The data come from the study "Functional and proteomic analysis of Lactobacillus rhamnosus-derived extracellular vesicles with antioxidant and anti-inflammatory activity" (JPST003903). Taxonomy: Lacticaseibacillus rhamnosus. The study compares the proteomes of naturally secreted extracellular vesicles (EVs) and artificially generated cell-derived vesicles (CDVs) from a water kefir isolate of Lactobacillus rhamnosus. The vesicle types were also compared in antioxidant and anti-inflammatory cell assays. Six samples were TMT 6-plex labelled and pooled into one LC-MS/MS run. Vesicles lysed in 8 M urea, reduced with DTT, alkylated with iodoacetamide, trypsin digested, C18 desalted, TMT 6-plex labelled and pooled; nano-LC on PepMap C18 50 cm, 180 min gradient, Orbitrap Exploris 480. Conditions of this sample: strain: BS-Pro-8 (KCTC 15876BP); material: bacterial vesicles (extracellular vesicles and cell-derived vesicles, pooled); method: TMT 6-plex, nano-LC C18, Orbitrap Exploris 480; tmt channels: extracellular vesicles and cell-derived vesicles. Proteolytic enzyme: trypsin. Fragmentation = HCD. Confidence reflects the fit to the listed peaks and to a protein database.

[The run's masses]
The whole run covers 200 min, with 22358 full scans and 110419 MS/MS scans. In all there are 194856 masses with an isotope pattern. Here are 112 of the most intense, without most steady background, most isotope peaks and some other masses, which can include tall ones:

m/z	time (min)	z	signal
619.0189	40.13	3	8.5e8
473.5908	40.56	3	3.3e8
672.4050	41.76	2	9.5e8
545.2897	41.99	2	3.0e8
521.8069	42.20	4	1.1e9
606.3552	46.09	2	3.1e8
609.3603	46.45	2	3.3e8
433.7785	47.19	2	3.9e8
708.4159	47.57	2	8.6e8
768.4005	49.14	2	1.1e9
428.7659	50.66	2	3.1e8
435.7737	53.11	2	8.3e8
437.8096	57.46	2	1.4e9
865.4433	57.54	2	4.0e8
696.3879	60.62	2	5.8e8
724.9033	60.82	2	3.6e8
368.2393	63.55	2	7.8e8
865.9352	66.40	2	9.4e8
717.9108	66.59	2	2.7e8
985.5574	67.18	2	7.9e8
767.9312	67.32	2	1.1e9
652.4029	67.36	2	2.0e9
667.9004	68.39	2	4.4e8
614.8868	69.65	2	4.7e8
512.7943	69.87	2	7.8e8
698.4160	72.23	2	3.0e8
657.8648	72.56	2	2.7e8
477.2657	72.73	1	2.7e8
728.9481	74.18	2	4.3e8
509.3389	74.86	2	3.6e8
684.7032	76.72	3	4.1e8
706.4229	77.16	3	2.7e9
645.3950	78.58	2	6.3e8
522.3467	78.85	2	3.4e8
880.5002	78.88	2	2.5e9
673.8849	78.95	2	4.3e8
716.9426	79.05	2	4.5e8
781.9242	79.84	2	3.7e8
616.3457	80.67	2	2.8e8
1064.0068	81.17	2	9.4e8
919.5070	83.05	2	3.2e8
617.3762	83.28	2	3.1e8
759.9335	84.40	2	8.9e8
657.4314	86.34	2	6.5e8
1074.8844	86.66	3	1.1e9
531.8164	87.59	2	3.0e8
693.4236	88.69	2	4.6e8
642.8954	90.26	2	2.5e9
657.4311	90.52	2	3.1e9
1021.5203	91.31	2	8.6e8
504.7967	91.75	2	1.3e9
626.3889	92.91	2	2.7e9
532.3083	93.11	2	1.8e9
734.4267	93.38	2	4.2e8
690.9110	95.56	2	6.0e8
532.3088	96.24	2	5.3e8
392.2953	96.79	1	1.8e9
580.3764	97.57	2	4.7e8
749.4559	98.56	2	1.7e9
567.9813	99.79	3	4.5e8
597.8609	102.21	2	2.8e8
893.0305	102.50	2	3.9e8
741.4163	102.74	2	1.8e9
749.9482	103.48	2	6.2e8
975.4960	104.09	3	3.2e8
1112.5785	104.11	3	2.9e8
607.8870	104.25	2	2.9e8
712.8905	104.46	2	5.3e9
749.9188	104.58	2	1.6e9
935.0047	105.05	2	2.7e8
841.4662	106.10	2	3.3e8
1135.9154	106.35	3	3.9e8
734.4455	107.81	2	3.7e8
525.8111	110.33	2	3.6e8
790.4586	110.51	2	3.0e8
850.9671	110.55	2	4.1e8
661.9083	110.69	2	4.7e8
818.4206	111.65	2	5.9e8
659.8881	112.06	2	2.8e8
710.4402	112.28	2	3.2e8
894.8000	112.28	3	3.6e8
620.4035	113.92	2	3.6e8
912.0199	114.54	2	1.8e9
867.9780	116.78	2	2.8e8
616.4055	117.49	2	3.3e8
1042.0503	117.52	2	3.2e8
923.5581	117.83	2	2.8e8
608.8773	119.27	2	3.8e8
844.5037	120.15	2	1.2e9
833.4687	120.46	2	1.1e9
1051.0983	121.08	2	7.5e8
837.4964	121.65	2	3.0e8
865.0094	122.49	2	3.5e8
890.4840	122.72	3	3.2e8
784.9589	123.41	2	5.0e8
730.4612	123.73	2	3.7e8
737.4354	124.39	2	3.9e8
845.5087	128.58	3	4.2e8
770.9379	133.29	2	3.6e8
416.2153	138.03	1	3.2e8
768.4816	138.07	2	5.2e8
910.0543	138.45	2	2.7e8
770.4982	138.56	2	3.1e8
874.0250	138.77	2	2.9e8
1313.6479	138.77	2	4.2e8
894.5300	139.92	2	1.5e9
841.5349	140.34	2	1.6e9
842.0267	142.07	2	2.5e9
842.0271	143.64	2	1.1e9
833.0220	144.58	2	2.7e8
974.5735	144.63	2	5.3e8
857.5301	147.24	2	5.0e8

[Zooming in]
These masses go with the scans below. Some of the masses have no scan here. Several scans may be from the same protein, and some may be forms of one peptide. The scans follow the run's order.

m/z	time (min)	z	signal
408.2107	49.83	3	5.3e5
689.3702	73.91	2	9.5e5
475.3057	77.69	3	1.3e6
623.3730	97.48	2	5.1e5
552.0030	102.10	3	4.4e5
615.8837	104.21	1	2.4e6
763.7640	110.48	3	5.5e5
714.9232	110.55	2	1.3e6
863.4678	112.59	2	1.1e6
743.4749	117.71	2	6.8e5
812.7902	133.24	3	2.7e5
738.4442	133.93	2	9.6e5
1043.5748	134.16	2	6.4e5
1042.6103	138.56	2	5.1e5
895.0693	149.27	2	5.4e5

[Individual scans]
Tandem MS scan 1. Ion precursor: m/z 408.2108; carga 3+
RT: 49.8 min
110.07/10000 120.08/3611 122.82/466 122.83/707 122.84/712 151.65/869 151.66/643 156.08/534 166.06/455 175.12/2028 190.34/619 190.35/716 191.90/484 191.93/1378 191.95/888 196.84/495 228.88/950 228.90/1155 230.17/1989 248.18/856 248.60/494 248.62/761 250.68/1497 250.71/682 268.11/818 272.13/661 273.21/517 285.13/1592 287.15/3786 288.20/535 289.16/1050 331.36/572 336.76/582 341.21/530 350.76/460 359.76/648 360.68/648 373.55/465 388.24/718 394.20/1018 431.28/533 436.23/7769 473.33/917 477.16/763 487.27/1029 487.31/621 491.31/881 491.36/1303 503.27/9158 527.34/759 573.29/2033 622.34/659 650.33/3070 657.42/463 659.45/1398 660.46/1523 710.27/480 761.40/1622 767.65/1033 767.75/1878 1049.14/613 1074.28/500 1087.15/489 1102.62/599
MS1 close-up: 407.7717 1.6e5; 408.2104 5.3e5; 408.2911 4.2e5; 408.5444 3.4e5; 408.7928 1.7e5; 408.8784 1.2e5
Matched peaks: 175.12 = y_1, 289.16 = y_2, 436.23 = y_3, 573.29 = y_4, 287.15 = y_4++, 360.68 = y_5++, 388.24 = b_2, 503.27 = b_3, 650.33 = b_4, 394.20 = b_5++, 272.13 = y_2-NH3, 273.21 = a_1, 622.34 = a_4, 285.13 = int(FH), 110.07 = imm H, 120.08 = imm F, 230.17 = whole tag
Rank 1: (+229.16)-ASDFHFNR (confidence 99%)
From: Regulatory protein YycH domain-containing protein (E6L36_00640, A0AB74IBN4)

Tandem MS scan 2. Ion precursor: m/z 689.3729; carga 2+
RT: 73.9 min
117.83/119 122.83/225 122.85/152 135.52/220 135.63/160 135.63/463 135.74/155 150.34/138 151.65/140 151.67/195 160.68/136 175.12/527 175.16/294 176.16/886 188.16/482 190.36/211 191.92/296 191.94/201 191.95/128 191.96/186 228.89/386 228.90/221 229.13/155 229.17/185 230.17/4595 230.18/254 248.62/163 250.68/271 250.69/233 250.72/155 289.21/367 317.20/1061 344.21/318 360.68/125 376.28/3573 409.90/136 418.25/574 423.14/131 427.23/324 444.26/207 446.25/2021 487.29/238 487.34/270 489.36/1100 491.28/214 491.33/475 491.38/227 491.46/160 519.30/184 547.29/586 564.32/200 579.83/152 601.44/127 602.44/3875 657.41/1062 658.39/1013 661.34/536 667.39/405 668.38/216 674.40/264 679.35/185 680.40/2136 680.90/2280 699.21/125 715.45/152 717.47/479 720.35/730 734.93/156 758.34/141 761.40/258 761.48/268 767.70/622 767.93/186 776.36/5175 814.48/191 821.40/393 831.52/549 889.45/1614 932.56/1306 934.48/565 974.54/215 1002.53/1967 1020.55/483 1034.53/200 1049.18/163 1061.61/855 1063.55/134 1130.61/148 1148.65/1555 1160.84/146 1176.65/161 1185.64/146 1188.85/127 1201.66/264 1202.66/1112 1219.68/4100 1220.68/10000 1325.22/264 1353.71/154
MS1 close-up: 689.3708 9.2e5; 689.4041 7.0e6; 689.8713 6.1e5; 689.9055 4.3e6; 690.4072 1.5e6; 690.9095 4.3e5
Matched peaks: 175.12 = y_1, 444.26 = y_4, 658.39 = y_6, 1034.53 = y_9, 344.21 = b_1, 491.28 = b_2, 720.35 = b_4, 821.40 = b_5, 934.48 = b_6, 229.13 = y_2-NH3, 427.23 = y_4-NH3, 230.17 = whole tag
Rank 1: (+229.16)-NFNDTLPTAR (confidence 90%)
From: Alpha-galactosidase (BWR10_09925, A0AAX0K1S1)

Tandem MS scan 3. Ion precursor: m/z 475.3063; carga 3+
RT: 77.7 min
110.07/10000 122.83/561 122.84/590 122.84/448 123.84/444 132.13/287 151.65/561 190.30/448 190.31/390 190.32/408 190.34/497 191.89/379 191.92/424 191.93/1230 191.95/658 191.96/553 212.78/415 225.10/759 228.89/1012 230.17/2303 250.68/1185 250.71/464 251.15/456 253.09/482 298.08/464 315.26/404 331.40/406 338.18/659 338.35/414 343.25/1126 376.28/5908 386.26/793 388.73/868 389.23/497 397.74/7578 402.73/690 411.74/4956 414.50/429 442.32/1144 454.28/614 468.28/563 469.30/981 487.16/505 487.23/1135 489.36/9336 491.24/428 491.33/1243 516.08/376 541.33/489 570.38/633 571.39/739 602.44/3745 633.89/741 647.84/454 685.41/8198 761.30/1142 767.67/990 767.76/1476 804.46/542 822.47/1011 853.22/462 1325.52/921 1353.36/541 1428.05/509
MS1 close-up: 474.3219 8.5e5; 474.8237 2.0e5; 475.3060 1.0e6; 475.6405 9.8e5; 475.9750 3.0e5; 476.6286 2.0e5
Matched peaks: 376.28 = y_1, 489.36 = y_2, 602.44 = y_3, 541.33 = y_7++, 343.25 = b_1, 442.32 = b_2, 570.38 = b_3, 685.41 = b_4, 822.47 = b_5, 411.74 = b_5++, 468.28 = b_6++, 804.46 = b_5-H2O, 402.73 = b_5-H2O++, 315.26 = a_1, 469.30 = prec-H2O+++, 225.10 = int(DH-CO), 251.15 = int(HL), 253.09 = int(DH), 110.07 = imm H, 230.17 = whole tag
Rank 1: (+229.16)-IVQDHLIK(+229.16) (confidence 99%)
From: Alpha-galactosidase (BWR10_09925, A0AAX0K1S1)

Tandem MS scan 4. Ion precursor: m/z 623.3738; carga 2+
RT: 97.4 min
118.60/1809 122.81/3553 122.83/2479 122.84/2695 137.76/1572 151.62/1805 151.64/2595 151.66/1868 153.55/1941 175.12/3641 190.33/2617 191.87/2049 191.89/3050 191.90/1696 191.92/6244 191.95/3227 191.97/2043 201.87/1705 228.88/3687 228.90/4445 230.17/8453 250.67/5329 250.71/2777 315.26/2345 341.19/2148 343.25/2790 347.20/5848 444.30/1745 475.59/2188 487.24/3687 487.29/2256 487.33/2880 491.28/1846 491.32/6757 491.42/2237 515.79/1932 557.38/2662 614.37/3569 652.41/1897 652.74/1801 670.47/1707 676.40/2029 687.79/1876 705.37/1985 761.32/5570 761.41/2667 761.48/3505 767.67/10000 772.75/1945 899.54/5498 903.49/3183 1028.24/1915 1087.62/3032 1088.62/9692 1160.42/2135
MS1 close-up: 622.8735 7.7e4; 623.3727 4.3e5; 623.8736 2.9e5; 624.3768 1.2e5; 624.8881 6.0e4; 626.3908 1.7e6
Matched peaks: 175.12 = y_1, 347.20 = y_3, 903.49 = y_8, 343.25 = b_1, 444.30 = b_2, 557.38 = b_3, 670.47 = b_4, 899.54 = b_6, 315.26 = a_1, 614.37 = prec-H2O++, 230.17 = whole tag
Rank 1: (+229.16)-LTLINDATR (confidence 99%)
From: Regulatory protein YycH domain-containing protein (E6L36_00640, A0AB74IBN4)

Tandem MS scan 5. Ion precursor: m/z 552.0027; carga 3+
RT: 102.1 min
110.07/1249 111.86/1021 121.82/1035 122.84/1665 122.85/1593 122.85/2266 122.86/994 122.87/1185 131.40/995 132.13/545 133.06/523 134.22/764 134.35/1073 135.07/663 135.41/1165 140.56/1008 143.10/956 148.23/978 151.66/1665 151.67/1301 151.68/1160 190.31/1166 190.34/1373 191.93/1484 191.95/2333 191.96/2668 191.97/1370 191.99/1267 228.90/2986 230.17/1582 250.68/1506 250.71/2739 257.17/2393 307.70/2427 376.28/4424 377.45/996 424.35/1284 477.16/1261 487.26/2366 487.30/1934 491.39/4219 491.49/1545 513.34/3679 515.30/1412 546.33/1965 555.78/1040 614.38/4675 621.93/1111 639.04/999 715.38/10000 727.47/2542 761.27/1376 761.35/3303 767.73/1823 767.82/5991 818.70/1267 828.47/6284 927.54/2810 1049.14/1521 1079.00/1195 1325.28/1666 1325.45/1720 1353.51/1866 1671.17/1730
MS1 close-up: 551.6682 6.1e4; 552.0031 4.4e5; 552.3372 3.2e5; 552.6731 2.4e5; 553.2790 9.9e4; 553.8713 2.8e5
Matched peaks: 376.28 = y_1, 513.34 = y_2, 257.17 = y_2++, 614.38 = y_3, 307.70 = y_3++, 727.47 = y_4, 515.30 = b_3, 715.38 = b_5, 828.47 = b_6, 927.54 = b_7, 110.07 = imm H, 230.17 = whole tag
Rank 1: (+229.16)-IGDAEIVLTHK(+229.16) (confidence 99%)
From: D-2-hydroxyacid dehydrogenase (E6L36_00310, A0AB74I8Q0)

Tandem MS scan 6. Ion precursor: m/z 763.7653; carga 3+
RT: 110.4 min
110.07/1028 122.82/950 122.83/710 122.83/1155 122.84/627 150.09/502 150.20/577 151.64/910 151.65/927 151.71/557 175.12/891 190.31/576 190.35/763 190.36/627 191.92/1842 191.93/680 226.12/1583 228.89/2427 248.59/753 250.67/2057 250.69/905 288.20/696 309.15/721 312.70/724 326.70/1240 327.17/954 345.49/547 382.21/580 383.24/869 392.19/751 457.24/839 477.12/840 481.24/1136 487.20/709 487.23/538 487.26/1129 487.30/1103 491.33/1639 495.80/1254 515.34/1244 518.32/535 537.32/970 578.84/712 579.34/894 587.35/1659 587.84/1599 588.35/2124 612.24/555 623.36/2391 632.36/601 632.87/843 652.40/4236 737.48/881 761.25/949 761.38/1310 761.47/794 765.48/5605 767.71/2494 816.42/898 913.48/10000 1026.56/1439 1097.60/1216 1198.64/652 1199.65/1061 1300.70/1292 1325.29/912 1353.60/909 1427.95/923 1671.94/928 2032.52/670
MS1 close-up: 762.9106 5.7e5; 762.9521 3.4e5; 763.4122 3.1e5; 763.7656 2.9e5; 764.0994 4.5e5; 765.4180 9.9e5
Matched peaks: 175.12 = y_1, 288.20 = y_2, 587.35 = y_5, 816.42 = y_8, 913.48 = y_9, 457.24 = y_9++, 1026.56 = y_10, 1097.60 = y_11, 1198.64 = y_12, 515.34 = b_3, 652.40 = b_4, 326.70 = b_4++, 765.48 = b_5, 383.24 = b_5++, 495.80 = b_7++, 632.36 = b_10++, 537.32 = b_8-H2O++, 587.84 = b_9-H2O++, 623.36 = b_10-H2O++, 737.48 = a_5, 226.12 = int(PQ), 309.15 = int(PQT-H2O), 327.17 = int(PQT), 110.07 = imm H, 588.35 = b_9-H2O++ iso1, 632.87 = b_10++ iso1
Rank 1: (+229.16)-VVSHLPQTTALPGGDIGELR (confidence 99%)
From: Alpha-galactosidase (BWR10_09925, A0AAX0K1S1)

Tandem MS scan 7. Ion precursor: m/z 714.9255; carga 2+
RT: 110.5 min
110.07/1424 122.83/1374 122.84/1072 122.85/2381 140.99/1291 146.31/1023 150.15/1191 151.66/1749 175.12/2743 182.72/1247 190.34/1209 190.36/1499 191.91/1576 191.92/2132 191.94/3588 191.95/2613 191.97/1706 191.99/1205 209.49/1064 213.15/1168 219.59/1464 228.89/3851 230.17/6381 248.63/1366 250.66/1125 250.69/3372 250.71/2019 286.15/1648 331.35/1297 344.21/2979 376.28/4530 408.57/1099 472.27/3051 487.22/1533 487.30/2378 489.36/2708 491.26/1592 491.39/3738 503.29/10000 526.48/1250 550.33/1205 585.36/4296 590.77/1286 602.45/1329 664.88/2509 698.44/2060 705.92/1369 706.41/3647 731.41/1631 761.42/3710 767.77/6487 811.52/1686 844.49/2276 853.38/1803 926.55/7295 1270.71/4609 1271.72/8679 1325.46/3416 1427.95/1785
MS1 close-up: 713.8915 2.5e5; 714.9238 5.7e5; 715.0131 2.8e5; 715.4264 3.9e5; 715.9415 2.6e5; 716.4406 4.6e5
Matched peaks: 175.12 = y_1, 503.29 = y_4, 731.41 = y_6, 844.49 = y_7, 344.21 = b_1, 472.27 = b_2, 585.36 = b_3, 698.44 = b_4, 811.52 = b_5, 926.55 = b_6, 286.15 = y_2-NH3, 705.92 = prec-H2O++, 706.41 = prec-NH3++, 230.17 = whole tag
Rank 1: (+229.16)-NQLILDLSQR (confidence 99%)
From: Alpha-galactosidase (BWR10_09925, A0AAX0K1S1)

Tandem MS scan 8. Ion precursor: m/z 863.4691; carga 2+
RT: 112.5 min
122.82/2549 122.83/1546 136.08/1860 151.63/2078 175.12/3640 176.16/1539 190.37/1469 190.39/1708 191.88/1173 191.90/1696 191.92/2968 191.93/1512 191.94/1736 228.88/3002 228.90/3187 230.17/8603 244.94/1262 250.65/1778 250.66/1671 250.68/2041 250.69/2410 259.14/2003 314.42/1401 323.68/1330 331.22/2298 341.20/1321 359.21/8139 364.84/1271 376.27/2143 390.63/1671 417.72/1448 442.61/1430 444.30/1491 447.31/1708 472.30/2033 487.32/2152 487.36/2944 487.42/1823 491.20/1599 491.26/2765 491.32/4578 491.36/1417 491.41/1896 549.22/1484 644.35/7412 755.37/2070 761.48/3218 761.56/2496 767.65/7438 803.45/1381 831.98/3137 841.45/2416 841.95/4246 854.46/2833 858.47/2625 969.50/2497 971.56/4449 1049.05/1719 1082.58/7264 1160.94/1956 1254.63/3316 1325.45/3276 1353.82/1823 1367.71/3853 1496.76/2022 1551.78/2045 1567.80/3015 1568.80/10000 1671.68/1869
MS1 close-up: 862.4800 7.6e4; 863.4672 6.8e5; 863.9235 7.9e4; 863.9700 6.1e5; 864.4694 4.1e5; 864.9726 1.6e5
Matched peaks: 175.12 = y_1, 491.26 = y_5, 755.37 = y_7, 969.50 = y_9, 1082.58 = y_10, 1254.63 = y_12, 1367.71 = y_13, 359.21 = b_1, 472.30 = b_2, 644.35 = b_4, 858.47 = b_6, 971.56 = b_7, 259.14 = y_2-NH3, 331.22 = a_1, 444.30 = a_2, 854.46 = prec-H2O++, 136.08 = imm Y, 230.17 = whole tag
Rank 1: (+229.16)-EIGDITLYTAGSTR (confidence 99%)
From: Regulatory protein YycH domain-containing protein (E6L36_00640, A0AB74IBN4)

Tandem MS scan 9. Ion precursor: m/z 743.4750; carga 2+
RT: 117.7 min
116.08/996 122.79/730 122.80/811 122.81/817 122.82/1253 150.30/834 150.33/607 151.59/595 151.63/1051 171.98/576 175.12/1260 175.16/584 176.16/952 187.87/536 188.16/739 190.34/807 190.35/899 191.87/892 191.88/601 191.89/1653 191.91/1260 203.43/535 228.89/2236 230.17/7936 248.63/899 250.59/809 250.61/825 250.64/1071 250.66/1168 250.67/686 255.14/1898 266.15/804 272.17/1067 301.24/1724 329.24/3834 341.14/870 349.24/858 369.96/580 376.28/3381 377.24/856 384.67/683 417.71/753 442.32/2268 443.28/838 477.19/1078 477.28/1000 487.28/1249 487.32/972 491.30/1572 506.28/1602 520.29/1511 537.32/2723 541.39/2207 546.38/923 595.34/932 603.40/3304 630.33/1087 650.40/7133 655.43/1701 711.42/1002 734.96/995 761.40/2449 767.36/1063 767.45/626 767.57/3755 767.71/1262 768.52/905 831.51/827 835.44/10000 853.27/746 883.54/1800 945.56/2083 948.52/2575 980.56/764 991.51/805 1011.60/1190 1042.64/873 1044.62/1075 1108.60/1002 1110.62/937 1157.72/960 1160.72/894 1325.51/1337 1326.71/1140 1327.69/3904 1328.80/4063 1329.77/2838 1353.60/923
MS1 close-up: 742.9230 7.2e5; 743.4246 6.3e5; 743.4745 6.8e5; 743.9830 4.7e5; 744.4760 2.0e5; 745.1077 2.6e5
Matched peaks: 376.28 = y_1, 546.38 = y_3, 603.40 = y_4, 831.51 = y_6, 945.56 = y_7, 1044.62 = y_8, 1157.72 = y_9, 329.24 = b_1, 442.32 = b_2, 541.39 = b_3, 655.43 = b_4, 768.52 = b_5, 883.54 = b_6, 1011.60 = b_8, 301.24 = a_1, 734.96 = prec-NH3++, 230.17 = whole tag
Rank 1: (+229.16)-VLVNLDGAVK(+229.16) (confidence 99%)
From: Regulatory protein YycH domain-containing protein (E6L36_00640, A0AB74IBN4)
Probably mixed in: (+229.16)-FELTDIPPAPR, 2+, precursor 742.92. Ions: 175.12 = y_1, 272.17 = y_2, 506.28 = b_2, 537.32 = y_5, 650.40 = y_6, 835.44 = b_5, 948.52 = b_6, 1108.60 = y_10

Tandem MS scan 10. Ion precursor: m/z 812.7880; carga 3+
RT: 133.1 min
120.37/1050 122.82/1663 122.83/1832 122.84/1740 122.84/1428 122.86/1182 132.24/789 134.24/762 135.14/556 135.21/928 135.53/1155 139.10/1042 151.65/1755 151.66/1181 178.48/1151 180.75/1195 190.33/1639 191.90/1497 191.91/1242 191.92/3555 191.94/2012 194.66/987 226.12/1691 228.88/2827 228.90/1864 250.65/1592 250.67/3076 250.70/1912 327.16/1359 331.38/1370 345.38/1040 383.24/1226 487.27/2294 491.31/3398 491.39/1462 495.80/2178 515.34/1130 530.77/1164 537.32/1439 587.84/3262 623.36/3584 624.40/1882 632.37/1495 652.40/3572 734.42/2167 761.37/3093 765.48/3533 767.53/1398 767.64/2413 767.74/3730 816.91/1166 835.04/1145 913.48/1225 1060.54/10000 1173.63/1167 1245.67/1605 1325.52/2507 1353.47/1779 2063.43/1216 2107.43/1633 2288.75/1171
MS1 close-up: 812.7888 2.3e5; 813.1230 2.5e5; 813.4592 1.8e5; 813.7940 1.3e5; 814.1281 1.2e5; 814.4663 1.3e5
Compared with scan 6, the neutral mass is about 147.07 Da heavier. Shared peaks include scan 6's b_3, b_4, b_5, b_5++, b_7++ and b_10++. Moved by the same mass, divided by the ion's charge: scan 6's y_5 to 734.42 (y_6 here), y_9 to 1060.54 (y_10 here), y_9++ to 530.77 (y_10++ here), y_10 to 1173.63 (y_11 here).
Matched peaks: 734.42 = y_6, 1060.54 = y_10, 530.77 = y_10++, 1173.63 = y_11, 515.34 = b_3, 652.40 = b_4, 765.48 = b_5, 383.24 = b_5++, 495.80 = b_7++, 632.37 = b_10++, 537.32 = b_8-H2O++, 587.84 = b_9-H2O++, 623.36 = b_10-H2O++, 327.16 = int(PQT)
Rank 1: (+229.16)-VVSHLPQTTALPGGDIGELRF (confidence 90%)
From: Alpha-galactosidase (BWR10_09925, A0AAX0K1S1)

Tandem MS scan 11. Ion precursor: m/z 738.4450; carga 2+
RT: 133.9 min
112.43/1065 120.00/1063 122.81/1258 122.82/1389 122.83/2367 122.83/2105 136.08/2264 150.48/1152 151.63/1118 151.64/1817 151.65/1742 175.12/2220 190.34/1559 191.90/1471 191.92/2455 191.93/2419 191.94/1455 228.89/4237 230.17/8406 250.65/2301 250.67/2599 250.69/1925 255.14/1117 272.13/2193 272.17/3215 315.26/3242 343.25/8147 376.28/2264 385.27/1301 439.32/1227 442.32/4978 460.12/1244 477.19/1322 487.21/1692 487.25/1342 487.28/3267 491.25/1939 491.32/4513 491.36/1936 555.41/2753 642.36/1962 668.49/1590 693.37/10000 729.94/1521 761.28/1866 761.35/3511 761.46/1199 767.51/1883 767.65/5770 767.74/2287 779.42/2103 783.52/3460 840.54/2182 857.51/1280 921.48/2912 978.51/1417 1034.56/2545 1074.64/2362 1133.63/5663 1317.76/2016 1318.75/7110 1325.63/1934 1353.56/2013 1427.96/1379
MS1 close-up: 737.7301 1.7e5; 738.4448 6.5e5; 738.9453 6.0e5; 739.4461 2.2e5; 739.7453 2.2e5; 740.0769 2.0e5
Matched peaks: 175.12 = y_1, 693.37 = y_6, 921.48 = y_8, 1034.56 = y_9, 1133.63 = y_10, 343.25 = b_1, 442.32 = b_2, 555.41 = b_3, 668.49 = b_4, 783.52 = b_5, 840.54 = b_6, 1074.64 = b_8, 272.13 = y_2-NH3, 315.26 = a_1, 729.94 = prec-NH3++, 136.08 = imm Y, 230.17 = whole tag
Rank 1: (+229.16)-IVLLDGYALNR (confidence 99%)
From: D-2-hydroxyacid dehydrogenase (E6L36_00310, A0AB74I8Q0)

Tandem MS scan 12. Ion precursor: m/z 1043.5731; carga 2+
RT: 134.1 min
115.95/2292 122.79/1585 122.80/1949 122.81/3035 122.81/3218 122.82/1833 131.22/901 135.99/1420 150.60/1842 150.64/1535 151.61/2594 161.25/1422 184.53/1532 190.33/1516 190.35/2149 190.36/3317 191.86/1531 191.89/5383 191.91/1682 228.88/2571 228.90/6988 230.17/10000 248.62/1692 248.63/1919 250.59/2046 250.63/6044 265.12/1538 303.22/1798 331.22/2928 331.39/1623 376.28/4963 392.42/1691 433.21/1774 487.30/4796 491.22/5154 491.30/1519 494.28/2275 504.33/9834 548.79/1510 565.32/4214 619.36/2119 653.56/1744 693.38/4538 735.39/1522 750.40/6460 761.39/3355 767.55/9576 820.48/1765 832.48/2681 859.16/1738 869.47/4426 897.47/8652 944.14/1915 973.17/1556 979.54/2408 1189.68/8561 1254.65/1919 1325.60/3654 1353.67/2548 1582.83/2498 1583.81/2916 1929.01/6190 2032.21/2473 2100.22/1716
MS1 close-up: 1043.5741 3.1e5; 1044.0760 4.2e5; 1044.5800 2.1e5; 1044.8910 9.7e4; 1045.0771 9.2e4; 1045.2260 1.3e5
Matched peaks: 376.28 = y_1, 504.33 = y_2, 619.36 = y_3, 832.48 = y_5, 979.54 = y_6, 1189.68 = y_8, 331.22 = b_1, 494.28 = b_2, 565.32 = b_3, 693.38 = b_4, 750.40 = b_5, 897.47 = b_6, 869.47 = y_13-H2O++, 303.22 = a_1, 230.17 = whole tag
Rank 1: (+229.16)-TYAQGFPIFNVDQK(+229.16) (confidence 99%)
From: Regulatory protein YycH domain-containing protein (E6L36_00640, A0AB74IBN4)

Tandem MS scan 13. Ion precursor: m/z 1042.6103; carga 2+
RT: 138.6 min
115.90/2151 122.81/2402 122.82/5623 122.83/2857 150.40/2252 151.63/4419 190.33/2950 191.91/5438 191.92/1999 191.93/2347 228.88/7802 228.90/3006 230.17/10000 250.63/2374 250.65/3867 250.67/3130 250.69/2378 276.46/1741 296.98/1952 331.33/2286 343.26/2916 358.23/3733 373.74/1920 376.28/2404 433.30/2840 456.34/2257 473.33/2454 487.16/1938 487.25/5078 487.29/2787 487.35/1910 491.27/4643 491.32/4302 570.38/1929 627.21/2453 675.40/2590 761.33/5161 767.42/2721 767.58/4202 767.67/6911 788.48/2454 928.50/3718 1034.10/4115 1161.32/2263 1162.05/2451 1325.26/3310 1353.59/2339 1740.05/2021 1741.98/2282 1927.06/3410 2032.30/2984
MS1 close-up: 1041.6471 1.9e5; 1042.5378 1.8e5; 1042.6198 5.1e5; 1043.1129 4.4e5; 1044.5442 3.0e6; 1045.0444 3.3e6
Matched peaks: 376.28 = y_1, 433.30 = y_2, 675.40 = y_4, 788.48 = y_5, 1741.98 = y_14, 343.26 = b_1, 456.34 = b_2, 570.38 = b_3, 928.50 = b_6, 1034.10 = prec-NH3++, 230.17 = whole tag
Rank 1: (+229.16)-LINENDLALALNQGK(+229.16) (confidence 99%)
From: D-2-hydroxyacid dehydrogenase (E6L36_00310, A0AB74I8Q0)

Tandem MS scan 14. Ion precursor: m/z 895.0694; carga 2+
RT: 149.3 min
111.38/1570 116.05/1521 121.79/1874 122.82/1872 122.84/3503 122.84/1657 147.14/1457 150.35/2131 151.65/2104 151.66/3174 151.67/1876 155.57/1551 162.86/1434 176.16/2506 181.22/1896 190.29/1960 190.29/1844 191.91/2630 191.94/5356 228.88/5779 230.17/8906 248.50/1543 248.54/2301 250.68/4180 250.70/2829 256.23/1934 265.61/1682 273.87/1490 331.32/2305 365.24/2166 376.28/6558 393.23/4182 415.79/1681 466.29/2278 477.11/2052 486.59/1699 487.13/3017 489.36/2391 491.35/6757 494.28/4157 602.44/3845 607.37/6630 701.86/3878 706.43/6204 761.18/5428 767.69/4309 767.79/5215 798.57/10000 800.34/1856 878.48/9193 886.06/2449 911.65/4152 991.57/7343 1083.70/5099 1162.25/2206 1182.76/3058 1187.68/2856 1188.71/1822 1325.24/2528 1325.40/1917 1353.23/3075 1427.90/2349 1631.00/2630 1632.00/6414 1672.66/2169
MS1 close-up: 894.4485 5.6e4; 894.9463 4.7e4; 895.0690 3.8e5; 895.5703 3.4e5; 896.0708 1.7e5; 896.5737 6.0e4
Matched peaks: 376.28 = y_1, 489.36 = y_2, 602.44 = y_3, 798.57 = y_5, 911.65 = y_6, 1083.70 = y_8, 1182.76 = y_9, 393.23 = b_1, 494.28 = b_2, 607.37 = b_3, 706.43 = b_4, 878.48 = b_6, 991.57 = b_7, 1187.68 = b_9, 365.24 = a_1, 466.29 = a_2, 886.06 = prec-H2O++, 230.17 = whole tag
Rank 1: (+229.16)-YTIVGDLPVLLK(+229.16) (confidence 99%)
From: Alpha-galactosidase (BWR10_09925, A0AAX0K1S1)

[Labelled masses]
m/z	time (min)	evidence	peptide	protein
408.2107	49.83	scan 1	(+229.16)-ASDFHFNR	Regulatory protein YycH domain-containing protein (A0AB74IBN4)
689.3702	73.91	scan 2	(+229.16)-NFNDTLPTAR	Alpha-galactosidase (A0AAX0K1S1)
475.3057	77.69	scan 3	(+229.16)-IVQDHLIK(+229.16)	Alpha-galactosidase (A0AAX0K1S1)
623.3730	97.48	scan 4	(+229.16)-LTLINDATR	Regulatory protein YycH domain-containing protein (A0AB74IBN4)
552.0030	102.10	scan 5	(+229.16)-IGDAEIVLTHK(+229.16)	D-2-hydroxyacid dehydrogenase (A0AB74I8Q0)
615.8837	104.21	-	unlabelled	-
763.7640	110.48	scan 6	(+229.16)-VVSHLPQTTALPGGDIGELR	Alpha-galactosidase (A0AAX0K1S1)
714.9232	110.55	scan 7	(+229.16)-NQLILDLSQR	Alpha-galactosidase (A0AAX0K1S1)
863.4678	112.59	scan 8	(+229.16)-EIGDITLYTAGSTR	Regulatory protein YycH domain-containing protein (A0AB74IBN4)
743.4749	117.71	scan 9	(+229.16)-VLVNLDGAVK(+229.16)	Regulatory protein YycH domain-containing protein (A0AB74IBN4)
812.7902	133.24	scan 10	(+229.16)-VVSHLPQTTALPGGDIGELRF	Alpha-galactosidase (A0AAX0K1S1)
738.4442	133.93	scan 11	(+229.16)-IVLLDGYALNR	D-2-hydroxyacid dehydrogenase (A0AB74I8Q0)
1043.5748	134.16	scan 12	(+229.16)-TYAQGFPIFNVDQK(+229.16)	Regulatory protein YycH domain-containing protein (A0AB74IBN4)
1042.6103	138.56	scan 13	(+229.16)-LINENDLALALNQGK(+229.16)	D-2-hydroxyacid dehydrogenase (A0AB74I8Q0)
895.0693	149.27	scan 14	(+229.16)-YTIVGDLPVLLK(+229.16)	Alpha-galactosidase (A0AAX0K1S1)

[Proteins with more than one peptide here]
- Scans 1, 4, 8, 9 and 12: 5 peptides of Regulatory protein YycH domain-containing protein (E6L36_00640, A0AB74IBN4). These scans cover residues 145-162, 164-172, 252-265 and 328-341 of its 467 residues.
- Scans 2, 3, 6, 7, 10 and 14: 6 peptides of Alpha-galactosidase (BWR10_09925, A0AAX0K1S1). These scans cover residues 113-122, 146-157, 437-454 and 720-740 of its 740 residues.
- Scans 5, 11 and 13: 3 peptides of D-2-hydroxyacid dehydrogenase (E6L36_00310, A0AB74I8Q0). These scans cover residues 4-14, 45-55 and 242-256 of its 325 residues.